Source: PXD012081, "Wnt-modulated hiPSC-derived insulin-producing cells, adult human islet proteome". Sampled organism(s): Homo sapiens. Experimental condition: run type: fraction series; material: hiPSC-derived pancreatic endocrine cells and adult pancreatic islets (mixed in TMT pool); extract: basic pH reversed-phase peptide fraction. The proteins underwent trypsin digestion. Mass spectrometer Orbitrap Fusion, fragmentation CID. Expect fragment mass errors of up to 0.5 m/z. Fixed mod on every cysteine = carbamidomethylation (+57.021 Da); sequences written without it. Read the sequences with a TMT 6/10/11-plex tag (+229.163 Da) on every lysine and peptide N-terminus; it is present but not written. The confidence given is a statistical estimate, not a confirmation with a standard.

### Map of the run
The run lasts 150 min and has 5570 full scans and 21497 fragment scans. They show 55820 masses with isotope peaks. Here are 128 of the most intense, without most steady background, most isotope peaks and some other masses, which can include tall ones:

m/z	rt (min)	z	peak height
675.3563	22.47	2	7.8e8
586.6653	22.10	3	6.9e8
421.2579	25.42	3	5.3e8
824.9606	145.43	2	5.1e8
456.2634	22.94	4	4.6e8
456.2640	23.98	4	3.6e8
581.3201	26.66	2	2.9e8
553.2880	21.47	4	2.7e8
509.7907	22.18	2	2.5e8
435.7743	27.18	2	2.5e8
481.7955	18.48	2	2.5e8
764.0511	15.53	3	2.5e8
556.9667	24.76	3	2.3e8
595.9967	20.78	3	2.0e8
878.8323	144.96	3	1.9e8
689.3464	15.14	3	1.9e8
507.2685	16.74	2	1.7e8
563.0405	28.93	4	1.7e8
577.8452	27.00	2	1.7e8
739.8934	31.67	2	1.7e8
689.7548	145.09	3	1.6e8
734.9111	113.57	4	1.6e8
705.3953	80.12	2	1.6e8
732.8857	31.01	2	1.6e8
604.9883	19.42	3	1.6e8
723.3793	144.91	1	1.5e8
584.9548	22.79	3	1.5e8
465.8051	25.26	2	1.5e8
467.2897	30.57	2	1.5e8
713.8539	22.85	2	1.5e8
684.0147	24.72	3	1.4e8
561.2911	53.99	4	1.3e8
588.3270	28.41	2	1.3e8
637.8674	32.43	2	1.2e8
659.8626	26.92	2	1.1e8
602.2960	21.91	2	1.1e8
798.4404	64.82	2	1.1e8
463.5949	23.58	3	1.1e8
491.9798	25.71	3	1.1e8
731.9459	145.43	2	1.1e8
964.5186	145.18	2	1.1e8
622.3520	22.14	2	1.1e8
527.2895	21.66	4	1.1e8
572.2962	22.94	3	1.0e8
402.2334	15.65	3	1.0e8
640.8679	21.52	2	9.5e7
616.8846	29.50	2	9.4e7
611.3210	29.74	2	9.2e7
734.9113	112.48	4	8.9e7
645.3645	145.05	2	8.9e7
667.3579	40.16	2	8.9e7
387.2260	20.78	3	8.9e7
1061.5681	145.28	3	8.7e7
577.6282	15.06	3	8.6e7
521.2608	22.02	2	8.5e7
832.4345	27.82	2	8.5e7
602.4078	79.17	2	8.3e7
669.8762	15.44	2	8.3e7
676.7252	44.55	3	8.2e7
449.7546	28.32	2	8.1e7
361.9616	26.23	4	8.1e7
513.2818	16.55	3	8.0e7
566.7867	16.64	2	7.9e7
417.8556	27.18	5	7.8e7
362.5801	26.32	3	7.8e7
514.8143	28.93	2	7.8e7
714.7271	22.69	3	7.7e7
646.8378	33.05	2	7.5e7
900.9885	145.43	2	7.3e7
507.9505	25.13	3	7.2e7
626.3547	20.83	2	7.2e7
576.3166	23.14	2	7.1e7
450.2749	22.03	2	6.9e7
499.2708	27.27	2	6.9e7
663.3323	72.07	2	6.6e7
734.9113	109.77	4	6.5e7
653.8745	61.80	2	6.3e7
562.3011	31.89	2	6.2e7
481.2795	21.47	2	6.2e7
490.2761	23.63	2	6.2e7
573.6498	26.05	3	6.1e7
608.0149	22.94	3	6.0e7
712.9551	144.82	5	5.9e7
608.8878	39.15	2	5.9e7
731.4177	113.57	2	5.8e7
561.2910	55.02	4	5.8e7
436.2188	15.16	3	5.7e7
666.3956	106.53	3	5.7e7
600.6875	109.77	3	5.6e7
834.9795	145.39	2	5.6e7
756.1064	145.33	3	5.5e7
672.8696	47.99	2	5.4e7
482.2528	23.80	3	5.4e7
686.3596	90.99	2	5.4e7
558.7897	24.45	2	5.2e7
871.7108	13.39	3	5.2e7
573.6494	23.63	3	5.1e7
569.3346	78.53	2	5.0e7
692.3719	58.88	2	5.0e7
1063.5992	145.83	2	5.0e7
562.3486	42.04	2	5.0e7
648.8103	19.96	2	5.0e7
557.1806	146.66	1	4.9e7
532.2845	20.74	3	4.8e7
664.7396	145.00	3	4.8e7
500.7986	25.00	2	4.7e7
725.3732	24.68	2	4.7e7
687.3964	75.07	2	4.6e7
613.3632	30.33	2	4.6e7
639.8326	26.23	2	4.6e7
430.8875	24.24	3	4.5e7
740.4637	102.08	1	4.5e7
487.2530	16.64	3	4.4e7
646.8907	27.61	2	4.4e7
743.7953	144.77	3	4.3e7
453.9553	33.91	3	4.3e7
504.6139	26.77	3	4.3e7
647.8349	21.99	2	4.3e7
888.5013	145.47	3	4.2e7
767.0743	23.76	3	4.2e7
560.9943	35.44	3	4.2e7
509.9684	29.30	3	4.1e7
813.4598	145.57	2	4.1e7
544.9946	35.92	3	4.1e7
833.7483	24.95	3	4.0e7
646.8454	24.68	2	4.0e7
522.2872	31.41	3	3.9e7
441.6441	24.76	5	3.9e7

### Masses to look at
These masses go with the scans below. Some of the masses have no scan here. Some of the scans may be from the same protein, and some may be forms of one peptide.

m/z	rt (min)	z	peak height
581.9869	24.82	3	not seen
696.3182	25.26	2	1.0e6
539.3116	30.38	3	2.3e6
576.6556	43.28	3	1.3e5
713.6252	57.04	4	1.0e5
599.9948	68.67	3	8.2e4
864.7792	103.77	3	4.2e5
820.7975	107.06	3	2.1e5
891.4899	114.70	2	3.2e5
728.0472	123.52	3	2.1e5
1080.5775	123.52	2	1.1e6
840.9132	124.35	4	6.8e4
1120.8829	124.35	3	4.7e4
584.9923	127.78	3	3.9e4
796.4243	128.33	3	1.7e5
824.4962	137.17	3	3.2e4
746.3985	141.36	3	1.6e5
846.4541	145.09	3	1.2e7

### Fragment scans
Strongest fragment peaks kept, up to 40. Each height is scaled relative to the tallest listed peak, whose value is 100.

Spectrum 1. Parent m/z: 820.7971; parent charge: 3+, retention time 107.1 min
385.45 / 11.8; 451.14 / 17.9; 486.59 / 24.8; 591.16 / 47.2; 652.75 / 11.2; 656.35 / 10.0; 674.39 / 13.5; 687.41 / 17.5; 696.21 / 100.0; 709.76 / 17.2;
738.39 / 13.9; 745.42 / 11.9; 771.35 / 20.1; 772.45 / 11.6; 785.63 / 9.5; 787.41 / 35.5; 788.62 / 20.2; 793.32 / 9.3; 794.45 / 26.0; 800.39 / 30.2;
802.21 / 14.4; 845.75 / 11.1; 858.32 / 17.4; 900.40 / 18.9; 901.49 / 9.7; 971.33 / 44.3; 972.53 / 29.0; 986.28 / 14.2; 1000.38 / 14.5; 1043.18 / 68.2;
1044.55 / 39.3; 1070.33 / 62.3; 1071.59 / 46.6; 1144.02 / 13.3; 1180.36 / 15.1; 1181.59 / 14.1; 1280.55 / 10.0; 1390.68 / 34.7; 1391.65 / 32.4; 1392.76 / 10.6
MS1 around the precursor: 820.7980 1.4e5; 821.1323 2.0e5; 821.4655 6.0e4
Assignments: y7 771.35 | y8 +S 858.32 | y9 +Q 986.28 | y11 +HG 1180.36 | y11^2 591.16 | y13 +PL 1390.68 | y13^2 696.21 | y14^2 +V 745.42 | b5 787.41 | b6 +I 900.40 | b7 +A 971.33 | b10 +VPL 1280.55 | b11^2 +H 709.76 | b12^2 +G 738.39 | b13^2 +Q 802.21 | b14^2 +S 845.75 | b17^2 +PLV 1000.38 | b20^2 +TGE 1144.02 | b4-18 or y6-18 656.35 | y6 or b4 674.39 | b13-17^2 or b13-18^2 793.32 | y10 or y20-18^2 1043.18 | b8 or b19-18^2 1070.33 | y7 iso1 772.45 | b6 iso1 901.49 | y13 iso1 1391.65
Best candidate: QQSTLIAVPLHGQSPLVTGER (prob. 0.99)

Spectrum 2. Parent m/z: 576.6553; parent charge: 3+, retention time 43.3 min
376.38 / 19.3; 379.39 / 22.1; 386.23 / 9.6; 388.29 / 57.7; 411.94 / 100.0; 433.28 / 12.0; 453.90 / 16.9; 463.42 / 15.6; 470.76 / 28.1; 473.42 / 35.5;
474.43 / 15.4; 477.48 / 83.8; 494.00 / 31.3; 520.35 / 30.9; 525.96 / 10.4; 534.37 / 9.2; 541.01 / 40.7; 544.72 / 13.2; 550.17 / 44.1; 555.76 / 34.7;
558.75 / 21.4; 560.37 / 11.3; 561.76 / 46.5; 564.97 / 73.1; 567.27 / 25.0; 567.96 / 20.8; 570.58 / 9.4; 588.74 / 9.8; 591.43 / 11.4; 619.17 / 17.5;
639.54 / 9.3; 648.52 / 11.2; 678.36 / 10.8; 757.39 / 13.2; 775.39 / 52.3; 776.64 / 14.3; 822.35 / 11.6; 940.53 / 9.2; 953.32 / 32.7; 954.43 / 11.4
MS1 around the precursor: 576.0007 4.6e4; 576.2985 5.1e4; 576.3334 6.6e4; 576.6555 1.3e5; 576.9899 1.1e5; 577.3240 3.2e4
Assignments: y1 +K 376.38 | y2 +G 433.28 | y3 +T 534.37 | y4 +G 591.43 | y5 +S 678.36 | y6 +P 775.39 | y6^2 388.29 | y7^2 +M 453.90 | b6 822.35 | b6^2 411.94 | b7 +M 953.32 | b7^2 477.48 | b8^2 +P 525.96 | b11^2 +SGT 648.52 | b9-18^2 560.37 | b10-18^2 588.74 | b11-18^2 639.54 | b7 iso1 954.43
Best candidate: GHGVLEMPSGTGK (prob. 0.99)

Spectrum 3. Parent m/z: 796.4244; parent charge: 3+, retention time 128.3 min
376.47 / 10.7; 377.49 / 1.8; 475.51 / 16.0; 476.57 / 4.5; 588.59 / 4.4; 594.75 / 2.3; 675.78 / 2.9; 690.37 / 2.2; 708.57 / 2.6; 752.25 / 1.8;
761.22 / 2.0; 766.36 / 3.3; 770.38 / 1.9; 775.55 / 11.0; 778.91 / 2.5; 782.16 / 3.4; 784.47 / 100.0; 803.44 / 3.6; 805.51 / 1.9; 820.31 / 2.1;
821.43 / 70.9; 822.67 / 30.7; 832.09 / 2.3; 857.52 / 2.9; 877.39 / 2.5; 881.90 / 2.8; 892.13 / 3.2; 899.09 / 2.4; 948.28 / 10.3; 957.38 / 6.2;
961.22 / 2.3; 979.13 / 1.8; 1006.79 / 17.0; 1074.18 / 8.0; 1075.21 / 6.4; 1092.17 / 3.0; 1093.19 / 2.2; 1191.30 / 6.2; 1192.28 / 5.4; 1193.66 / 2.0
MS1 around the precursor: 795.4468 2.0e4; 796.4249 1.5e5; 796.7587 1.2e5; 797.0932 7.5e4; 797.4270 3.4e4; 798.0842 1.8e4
Assignments: y1 +K 376.47 | y2 +V 475.51 | y3 +L 588.59 | y8^2 594.75 | b4 708.57 | b5 +I 821.43 | b16^2 1006.79 | b15-18^2 948.28 | y1 iso1 377.49 | y2 iso1 476.57
Best candidate: YLDSIPPGQYM(+15.99)DSSLVK (prob. 0.99)

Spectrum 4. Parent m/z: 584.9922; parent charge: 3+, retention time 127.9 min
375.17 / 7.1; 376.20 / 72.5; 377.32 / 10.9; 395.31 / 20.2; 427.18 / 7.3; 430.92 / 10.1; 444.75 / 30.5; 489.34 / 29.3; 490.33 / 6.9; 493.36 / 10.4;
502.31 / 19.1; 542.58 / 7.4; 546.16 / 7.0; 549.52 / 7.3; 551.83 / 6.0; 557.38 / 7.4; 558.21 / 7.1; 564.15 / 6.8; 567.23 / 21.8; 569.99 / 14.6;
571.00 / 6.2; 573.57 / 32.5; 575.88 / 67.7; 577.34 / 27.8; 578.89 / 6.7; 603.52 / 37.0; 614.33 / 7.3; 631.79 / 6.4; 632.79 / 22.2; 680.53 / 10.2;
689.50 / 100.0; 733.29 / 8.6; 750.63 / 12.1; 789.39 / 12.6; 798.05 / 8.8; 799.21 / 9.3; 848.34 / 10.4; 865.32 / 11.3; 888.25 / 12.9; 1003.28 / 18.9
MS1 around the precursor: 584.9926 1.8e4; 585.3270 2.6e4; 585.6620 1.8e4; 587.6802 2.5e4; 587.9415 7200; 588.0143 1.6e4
Assignments: y1 +K 376.20 | y2 +L 489.34 | y3 +N 603.52 | y4 +F 750.63 | y5 +D 865.32 | b3 +ISM(+15.99) 577.34 | b5 +PD 789.39 | b5^2 395.31 | b6 +V 888.25 | b6^2 444.75 | b7 +D 1003.28 | b7^2 502.31 | b8^2 +F 575.88 | b9^2 +N 632.79 | b10^2 +L 689.50 | b7-18^2 493.36 | b10-18^2 680.53 | y1 iso1 377.32 | y2 iso1 490.33
Best candidate: ISM(+15.99)PDVDFNLK (prob. 0.99)

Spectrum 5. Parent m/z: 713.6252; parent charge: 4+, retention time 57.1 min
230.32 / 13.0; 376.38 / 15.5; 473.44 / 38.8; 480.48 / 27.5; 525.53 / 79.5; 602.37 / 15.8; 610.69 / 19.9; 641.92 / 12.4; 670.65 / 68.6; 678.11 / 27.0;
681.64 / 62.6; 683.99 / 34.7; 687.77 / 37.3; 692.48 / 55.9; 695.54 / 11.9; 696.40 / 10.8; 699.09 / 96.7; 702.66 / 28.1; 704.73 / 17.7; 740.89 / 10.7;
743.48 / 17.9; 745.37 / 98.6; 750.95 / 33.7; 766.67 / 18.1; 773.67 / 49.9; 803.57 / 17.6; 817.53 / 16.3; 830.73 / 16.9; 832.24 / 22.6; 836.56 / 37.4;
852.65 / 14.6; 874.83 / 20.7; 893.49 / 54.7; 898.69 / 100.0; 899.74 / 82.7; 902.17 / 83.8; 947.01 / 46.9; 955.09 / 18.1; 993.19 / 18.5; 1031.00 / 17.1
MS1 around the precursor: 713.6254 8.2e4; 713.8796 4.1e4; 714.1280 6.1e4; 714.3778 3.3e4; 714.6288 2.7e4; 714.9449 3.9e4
Assignments: y1 +K 376.38 | y8^2 525.53 | y12^2 743.48 | y14^2 +YF 898.69 | y15^2 +P 947.01 | y16^3 +K 750.95 | y18^3 +QE 836.56 | b2 +DQ 473.44 | b3 +E 602.37 | b4^2 +K 480.48 | b6^2 +PY 610.69 | b7^2 +F 683.99 | b11^2 902.17
Best candidate: DQEKPYFSSFDSGASTNRK (prob. 0.99)

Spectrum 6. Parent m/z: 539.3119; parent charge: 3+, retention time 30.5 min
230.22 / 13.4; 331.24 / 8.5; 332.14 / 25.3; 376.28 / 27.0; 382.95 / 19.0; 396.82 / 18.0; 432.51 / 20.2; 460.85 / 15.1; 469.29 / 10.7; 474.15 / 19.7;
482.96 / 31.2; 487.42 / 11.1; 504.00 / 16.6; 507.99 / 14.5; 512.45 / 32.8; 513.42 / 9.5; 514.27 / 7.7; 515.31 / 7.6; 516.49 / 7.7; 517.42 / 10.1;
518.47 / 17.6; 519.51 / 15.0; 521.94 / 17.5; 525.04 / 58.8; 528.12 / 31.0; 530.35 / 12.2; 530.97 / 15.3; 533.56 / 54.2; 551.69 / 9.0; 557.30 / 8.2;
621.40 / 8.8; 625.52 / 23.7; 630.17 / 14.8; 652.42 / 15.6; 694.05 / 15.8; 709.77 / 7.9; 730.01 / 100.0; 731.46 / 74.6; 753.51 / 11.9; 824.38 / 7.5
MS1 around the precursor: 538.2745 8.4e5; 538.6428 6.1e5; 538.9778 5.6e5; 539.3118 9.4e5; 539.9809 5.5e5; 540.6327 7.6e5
Assignments: y1 +K 376.28 | y3 +LY 652.42 | y4 +T 753.51 | y5 +A 824.38 | b3^2 +RYN 332.14 | b4^2 +E 396.82 | b5^2 +A 432.51 | b6^2 +T 482.96 | b7-18^2 530.35 | prec-18^3 533.56
Best candidate: RYNEATLYK (prob. 0.99)

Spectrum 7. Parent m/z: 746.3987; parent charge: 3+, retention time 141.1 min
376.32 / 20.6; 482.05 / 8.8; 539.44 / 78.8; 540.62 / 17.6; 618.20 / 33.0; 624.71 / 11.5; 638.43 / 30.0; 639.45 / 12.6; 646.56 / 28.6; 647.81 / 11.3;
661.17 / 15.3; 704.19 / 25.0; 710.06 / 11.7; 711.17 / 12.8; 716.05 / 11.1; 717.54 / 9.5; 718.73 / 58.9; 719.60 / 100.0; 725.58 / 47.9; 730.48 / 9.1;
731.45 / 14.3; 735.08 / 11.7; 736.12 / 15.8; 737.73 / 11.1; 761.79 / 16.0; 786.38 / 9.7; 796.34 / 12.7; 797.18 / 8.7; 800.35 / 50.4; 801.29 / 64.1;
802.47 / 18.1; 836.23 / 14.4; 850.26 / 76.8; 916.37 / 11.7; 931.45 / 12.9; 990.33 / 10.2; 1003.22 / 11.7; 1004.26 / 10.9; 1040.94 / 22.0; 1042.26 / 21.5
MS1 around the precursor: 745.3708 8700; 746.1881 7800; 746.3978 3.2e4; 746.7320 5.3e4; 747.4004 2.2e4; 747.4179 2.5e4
Assignments: y1 +K 376.32 | y2 +Y 539.44 | y3 +V 638.43 | y4 +Y 801.29 | y5 +D 916.37 | y8^2 +PFS 624.71 | y11^2 +PCS 796.34 | b3 +RFI 646.56 | b8^2 618.20 | b10^2 +SD 718.73 | b11^2 +Y 800.35 | b12^2 +V 850.26 | b13^2 +Y 931.45 | b4-18 725.58 | b10-18^2 710.06 | y2 iso1 540.62 | y3 iso1 639.45 | y4 iso1 802.47
Best candidate: RFIPCSPFSDYVYK (prob. 0.99)

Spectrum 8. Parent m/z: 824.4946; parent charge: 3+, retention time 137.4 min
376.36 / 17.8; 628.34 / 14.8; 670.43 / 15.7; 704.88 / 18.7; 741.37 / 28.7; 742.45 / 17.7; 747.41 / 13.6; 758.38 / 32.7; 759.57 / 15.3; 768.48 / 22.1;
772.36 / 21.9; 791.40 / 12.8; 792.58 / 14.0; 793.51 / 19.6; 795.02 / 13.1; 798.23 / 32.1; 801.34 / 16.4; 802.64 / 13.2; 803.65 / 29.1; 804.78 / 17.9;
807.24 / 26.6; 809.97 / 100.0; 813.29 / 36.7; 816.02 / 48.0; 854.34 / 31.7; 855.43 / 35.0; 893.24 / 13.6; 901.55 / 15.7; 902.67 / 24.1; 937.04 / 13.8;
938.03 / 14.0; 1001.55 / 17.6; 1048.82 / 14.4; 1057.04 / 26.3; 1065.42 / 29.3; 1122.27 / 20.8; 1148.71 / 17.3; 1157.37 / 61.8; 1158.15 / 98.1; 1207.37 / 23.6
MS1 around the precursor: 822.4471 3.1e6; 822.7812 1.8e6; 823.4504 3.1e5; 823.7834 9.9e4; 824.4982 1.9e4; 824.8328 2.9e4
Assignments: y1 +K 376.36 | y6 1207.37 | y10^2 809.97 | y12^2 +AL 901.55 | y13^2 +A 937.04 | y14^2 +Q 1001.55 | y15^2 +Q 1065.42 | b4 670.43 | b5 +A 741.37 | b6 +L 854.34 | b15^2 1048.82 | y3 or y12-17^2 893.24 | b5 iso1 742.45
Best candidate: LQQAALPLLSNAECKK (prob. 0.99)

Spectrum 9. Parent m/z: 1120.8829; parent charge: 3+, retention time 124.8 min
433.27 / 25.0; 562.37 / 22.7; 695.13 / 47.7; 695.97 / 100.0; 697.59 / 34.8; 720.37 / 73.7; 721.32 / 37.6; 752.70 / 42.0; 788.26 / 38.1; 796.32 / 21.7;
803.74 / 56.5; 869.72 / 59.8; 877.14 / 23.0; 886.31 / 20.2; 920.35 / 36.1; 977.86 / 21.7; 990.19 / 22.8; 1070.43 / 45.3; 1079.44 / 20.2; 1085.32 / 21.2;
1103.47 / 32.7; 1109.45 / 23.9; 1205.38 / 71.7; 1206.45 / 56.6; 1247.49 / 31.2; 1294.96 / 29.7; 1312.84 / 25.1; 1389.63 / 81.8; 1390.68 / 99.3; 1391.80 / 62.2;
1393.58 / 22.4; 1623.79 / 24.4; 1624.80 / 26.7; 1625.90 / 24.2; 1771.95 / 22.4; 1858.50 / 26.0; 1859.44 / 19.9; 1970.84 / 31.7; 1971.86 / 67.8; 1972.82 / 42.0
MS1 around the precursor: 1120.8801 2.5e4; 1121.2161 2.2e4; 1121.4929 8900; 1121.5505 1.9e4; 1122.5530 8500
Assignments: y2 +GK 433.27 | y3 +E 562.37 | y5 +SA 720.37 | y7 +SI 920.35 | y10 +PST 1205.38 | y12 +PS 1389.63 | y13^2 +N 752.70 | y14^2 +S 796.32 | y15^2 +F 869.72 | b5 788.26 | b7 +SD 990.19 | b10 +QQM(+15.99) 1393.58 | b12 +TE 1623.79 | b13^2 +F 886.31 | b15 +SN 1971.86 | b15-18^2 or b15-17^2 977.86 | y5 iso1 721.32 | y10 iso1 1206.45 | b12 iso1 1624.80 | b15 iso1 1972.82
Best candidate: LWTSASDQQM(+15.99)TEFSNPSPSTSISAEGK (prob. 0.90)

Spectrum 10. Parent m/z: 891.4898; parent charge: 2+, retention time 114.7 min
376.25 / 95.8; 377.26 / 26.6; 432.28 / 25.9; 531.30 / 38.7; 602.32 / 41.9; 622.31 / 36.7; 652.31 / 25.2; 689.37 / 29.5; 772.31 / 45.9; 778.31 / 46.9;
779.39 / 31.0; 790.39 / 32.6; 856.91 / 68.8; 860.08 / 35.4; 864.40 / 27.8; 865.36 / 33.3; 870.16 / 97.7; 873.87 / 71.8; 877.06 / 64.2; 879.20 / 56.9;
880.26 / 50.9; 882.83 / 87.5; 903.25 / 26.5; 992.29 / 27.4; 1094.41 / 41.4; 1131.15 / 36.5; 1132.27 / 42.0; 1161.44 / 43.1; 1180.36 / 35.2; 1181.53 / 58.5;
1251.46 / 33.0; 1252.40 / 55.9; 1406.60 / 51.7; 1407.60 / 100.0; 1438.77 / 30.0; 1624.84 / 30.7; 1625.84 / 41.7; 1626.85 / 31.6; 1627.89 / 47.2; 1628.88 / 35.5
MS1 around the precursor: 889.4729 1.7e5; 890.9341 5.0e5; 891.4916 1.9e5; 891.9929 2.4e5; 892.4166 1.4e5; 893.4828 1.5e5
Assignments: y1 +K 376.25 | y3 +MD 622.31 | y5 +GV 778.31 | y10 1251.46 | b2 +DS 432.28 | b3 +V 531.30 | b4 +A 602.32 | b5 +S 689.37 | b6 +T 790.39 | b12 1406.60 | prec-18^2 882.83 | y1 iso1 377.26
Best candidate: DSVASTITGVMDK (prob. 0.99)

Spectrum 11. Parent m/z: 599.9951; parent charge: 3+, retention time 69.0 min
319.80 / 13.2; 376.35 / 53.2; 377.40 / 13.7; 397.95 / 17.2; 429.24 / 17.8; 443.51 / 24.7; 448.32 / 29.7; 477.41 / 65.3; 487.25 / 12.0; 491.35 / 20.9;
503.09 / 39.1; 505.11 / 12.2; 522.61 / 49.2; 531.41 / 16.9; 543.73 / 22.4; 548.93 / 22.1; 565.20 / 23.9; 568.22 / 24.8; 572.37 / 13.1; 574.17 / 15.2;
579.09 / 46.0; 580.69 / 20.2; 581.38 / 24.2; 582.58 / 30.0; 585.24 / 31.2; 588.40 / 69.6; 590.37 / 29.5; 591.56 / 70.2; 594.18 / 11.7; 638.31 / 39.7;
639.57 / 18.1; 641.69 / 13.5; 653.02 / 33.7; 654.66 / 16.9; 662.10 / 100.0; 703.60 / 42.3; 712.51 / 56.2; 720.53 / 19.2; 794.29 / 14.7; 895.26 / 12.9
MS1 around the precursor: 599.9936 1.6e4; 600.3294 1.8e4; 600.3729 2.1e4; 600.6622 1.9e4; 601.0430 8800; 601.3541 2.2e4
Against scan 10, this peptide measures about 16.00 Da heavier. Recurring here: scan 10's y1. Moved by the same mass: that scan's y3 to 638.31, y5 to 794.29.
Assignments: y1 +K 376.35 | y2 +D 491.35 | y3 +M(+15.99) 638.31 | y3^2 319.80 | y5 +GV 794.29 | y5^2 397.95 | y6^2 +T 448.32 | y7^2 +I 505.11 | b8^2 503.09 | b11^2 +GVM(+15.99) 654.66 | b7-18^2 443.51 | b9-18^2 522.61 | b3 or b9^2 531.41 | prec-18^3 594.18 | y1 iso1 377.40
Best candidate: DSVASTITGVM(+15.99)DK (prob. 0.99)

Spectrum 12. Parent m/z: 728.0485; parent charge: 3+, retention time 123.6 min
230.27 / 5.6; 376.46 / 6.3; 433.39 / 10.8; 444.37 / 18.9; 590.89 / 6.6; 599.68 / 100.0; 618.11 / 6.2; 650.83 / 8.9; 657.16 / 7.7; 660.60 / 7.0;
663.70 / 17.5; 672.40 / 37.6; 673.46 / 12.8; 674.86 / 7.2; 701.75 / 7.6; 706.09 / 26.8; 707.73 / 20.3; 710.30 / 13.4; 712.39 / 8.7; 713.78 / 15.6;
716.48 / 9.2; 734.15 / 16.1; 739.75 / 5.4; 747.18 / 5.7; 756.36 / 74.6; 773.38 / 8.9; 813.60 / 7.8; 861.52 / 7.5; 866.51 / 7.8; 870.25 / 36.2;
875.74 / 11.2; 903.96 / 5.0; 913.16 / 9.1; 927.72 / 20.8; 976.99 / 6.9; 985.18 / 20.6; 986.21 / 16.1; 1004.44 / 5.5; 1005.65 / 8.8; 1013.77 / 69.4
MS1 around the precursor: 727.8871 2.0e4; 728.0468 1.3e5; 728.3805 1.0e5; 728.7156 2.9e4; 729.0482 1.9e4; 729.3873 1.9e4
Assignments: y1 +K 376.46 | y2 +G 433.39 | y9^2 599.68 | y10^2 +D 657.16 | y12^2 +TP 756.36 | y13^2 +D 813.60 | y15^2 +DI 927.72 | b2 +VD 444.37 | b4 +ID 672.40 | b5 +T 773.38 | b10^2 663.70 | b14^2 875.74 | b15^2 +G 903.96 | b14-18^2 866.51 | y14^2 or b6 870.25 | b4 iso1 673.46
Best candidate: VDIDTPDINIEGSEGK + a sodium ion in place of a proton (+21.982 Da) (site open) (prob. 0.90)

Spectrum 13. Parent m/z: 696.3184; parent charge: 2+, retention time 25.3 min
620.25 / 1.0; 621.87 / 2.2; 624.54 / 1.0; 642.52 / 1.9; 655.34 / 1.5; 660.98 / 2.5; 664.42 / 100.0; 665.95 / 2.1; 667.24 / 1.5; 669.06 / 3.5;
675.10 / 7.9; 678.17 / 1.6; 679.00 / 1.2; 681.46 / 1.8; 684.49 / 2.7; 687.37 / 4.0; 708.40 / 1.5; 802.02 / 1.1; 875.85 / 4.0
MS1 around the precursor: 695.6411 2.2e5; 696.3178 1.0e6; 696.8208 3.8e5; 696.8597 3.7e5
Assignments: prec-18^2 687.37
Best candidate: YWECM(+15.99)TTR (prob. 0.60)

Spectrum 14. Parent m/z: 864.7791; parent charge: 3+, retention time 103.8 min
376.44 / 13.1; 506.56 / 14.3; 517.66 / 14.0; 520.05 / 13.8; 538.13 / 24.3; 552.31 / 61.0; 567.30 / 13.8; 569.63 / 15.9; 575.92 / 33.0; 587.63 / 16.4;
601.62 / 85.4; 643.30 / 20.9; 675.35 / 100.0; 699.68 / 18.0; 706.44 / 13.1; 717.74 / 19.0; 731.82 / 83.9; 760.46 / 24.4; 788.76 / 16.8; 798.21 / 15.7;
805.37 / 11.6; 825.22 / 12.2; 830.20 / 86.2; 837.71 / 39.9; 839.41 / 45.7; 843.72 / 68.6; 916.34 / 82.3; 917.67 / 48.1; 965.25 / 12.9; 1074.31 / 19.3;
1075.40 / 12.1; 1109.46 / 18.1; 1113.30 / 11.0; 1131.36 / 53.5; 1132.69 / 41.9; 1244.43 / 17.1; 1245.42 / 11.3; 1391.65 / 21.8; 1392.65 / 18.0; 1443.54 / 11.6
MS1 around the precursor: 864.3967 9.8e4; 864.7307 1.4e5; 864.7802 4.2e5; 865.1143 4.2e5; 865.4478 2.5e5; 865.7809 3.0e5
Assignments: y6 916.34 | y8 +GT 1074.31 | y9 +G 1131.36 | y10 +I 1244.43 | y11 +F 1391.65 | b6 965.25 | b8^2 +HV 601.62 | b10^2 +FI 731.82 | b12^2 +GG 788.76 | b18^2 1109.46 | b10-18 1443.54 | b5 or y13-18^2 805.37 | y8 iso1 1075.40 | y10 iso1 1245.42 | y11 iso1 1392.65
Best candidate: M(+15.99)EGLECHVFIGGTPLSQDK (prob. 0.99)

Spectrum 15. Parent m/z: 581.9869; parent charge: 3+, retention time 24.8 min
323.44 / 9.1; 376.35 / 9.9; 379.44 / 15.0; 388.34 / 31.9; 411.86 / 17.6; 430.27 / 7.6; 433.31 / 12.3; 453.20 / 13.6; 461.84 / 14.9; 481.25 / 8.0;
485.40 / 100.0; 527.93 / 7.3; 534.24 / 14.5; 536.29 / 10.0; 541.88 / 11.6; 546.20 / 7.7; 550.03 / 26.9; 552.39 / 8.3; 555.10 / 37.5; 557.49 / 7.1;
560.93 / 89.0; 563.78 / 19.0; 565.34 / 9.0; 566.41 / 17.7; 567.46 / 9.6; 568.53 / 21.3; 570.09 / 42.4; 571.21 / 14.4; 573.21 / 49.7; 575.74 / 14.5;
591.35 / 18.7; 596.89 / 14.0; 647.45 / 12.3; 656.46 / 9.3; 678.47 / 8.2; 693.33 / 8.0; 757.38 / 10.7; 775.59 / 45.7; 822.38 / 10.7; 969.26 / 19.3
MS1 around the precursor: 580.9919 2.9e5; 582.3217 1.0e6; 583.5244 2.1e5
Relative to scan 2, this peptide measures about 15.99 Da heavier. The peaks in common include scan 2's b6^2, y1, y2, y3, y4, y5, y6 and y6^2. Moved by the same mass, divided by the ion's charge: that scan's b7^2 to 485.40, b11^2 to 656.46, y7^2 to 461.84.
Assignments: y1 +K 376.35 | y2 +G 433.31 | y3 +T 534.24 | y4 +G 591.35 | y5 +S 678.47 | y6 +P 775.59 | y6^2 388.34 | y7^2 +M(+15.99) 461.84 | b3 +GHG 481.25 | b5 +VL 693.33 | b6 +E 822.38 | b6^2 411.86 | b7^2 +M(+15.99) 485.40 | b11^2 656.46 | b9-18^2 568.53 | b10-18^2 596.89 | b11-18^2 647.45
Best candidate: GHGVLEM(+15.99)PSGTGK (prob. 0.99)

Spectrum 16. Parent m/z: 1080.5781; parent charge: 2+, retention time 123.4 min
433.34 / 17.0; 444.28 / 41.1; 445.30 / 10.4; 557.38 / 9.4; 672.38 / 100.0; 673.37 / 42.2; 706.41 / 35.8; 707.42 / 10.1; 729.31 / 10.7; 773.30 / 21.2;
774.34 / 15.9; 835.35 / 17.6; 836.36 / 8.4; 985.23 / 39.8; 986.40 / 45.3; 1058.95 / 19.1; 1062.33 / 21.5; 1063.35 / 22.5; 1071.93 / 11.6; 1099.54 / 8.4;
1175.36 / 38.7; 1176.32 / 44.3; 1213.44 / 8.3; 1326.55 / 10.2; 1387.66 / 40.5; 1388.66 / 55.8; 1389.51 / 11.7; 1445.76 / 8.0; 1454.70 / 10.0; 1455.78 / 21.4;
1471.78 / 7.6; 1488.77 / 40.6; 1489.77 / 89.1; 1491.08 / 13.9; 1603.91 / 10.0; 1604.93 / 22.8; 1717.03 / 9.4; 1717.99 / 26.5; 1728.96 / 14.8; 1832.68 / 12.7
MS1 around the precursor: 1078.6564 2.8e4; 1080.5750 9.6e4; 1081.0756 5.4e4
Relative to scan 12, the neutral mass is about 21.98 Da lighter. Shared peaks include that scan's b2, b4, b5 and y2.
Assignments: y2 +GK 433.34 | y5 +GSE 706.41 | y6 +E 835.35 | y8 +NI 1062.33 | y9 +I 1175.36 | y11 +PD 1387.66 | y12 +T 1488.77 | y13 +D 1603.91 | y14 +I 1717.03 | b2 +VD 444.28 | b3 +I 557.38 | b4 +D 672.38 | b5 +T 773.30 | b7 +PD 985.23 | b11 1454.70 | y12-17 1471.78 | b2 iso1 445.30 | b4 iso1 673.37 | y5 iso1 707.42 | y6 iso1 836.36
Best candidate: VDIDTPDINIEGSEGK (prob. 0.99)

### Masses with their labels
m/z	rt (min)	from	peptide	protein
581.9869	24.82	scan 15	GHGVLEM(+15.99)PSGTGK	ERCC2
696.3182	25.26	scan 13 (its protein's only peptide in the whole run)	YWECM(+15.99)TTR (uncertain)	ASH2L, if the peptide is right (rests on one peptide)
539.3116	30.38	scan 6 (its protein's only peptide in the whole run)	RYNEATLYK	ANKZF1 (rests on one peptide)
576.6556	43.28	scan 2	GHGVLEMPSGTGK	ERCC2
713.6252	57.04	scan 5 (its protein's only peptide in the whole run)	DQEKPYFSSFDSGASTNRK	NUP42 (rests on one peptide)
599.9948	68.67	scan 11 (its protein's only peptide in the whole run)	DSVASTITGVM(+15.99)DK	PLIN2 (rests on one peptide)
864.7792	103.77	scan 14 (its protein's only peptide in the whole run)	M(+15.99)EGLECHVFIGGTPLSQDK	DDX20 (rests on one peptide)
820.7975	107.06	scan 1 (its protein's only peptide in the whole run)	QQSTLIAVPLHGQSPLVTGER	HDAC5 (rests on one peptide)
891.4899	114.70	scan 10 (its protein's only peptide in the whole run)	DSVASTITGVMDK	PLIN2 (rests on one peptide)
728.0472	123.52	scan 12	VDIDTPDINIEGSEGK with a sodium ion in place of a proton (+21.982 Da) (unlocalised)	AHNAK
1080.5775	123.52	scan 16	VDIDTPDINIEGSEGK	AHNAK
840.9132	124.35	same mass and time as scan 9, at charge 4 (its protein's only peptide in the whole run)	LWTSASDQQM(+15.99)TEFSNPSPSTSISAEGK	NDC1 (rests on one peptide)
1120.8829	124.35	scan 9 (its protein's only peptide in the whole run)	LWTSASDQQM(+15.99)TEFSNPSPSTSISAEGK	NDC1 (rests on one peptide)
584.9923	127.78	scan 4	ISM(+15.99)PDVDFNLK	AHNAK
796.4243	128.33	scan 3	YLDSIPPGQYM(+15.99)DSSLVK	CDK1
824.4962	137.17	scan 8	LQQAALPLLSNAECKK	CTRB2 (or a close relative)
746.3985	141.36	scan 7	RFIPCSPFSDYVYK	DPYSL3
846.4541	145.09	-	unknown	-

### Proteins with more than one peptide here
- Scans 4, 12 and 16: 2 peptides of Neuroblast differentiation-associated protein AHNAK (AHNAK, Q09666). These scans cover residues 2312-2322 and 3712-3727 of its 5890 residues.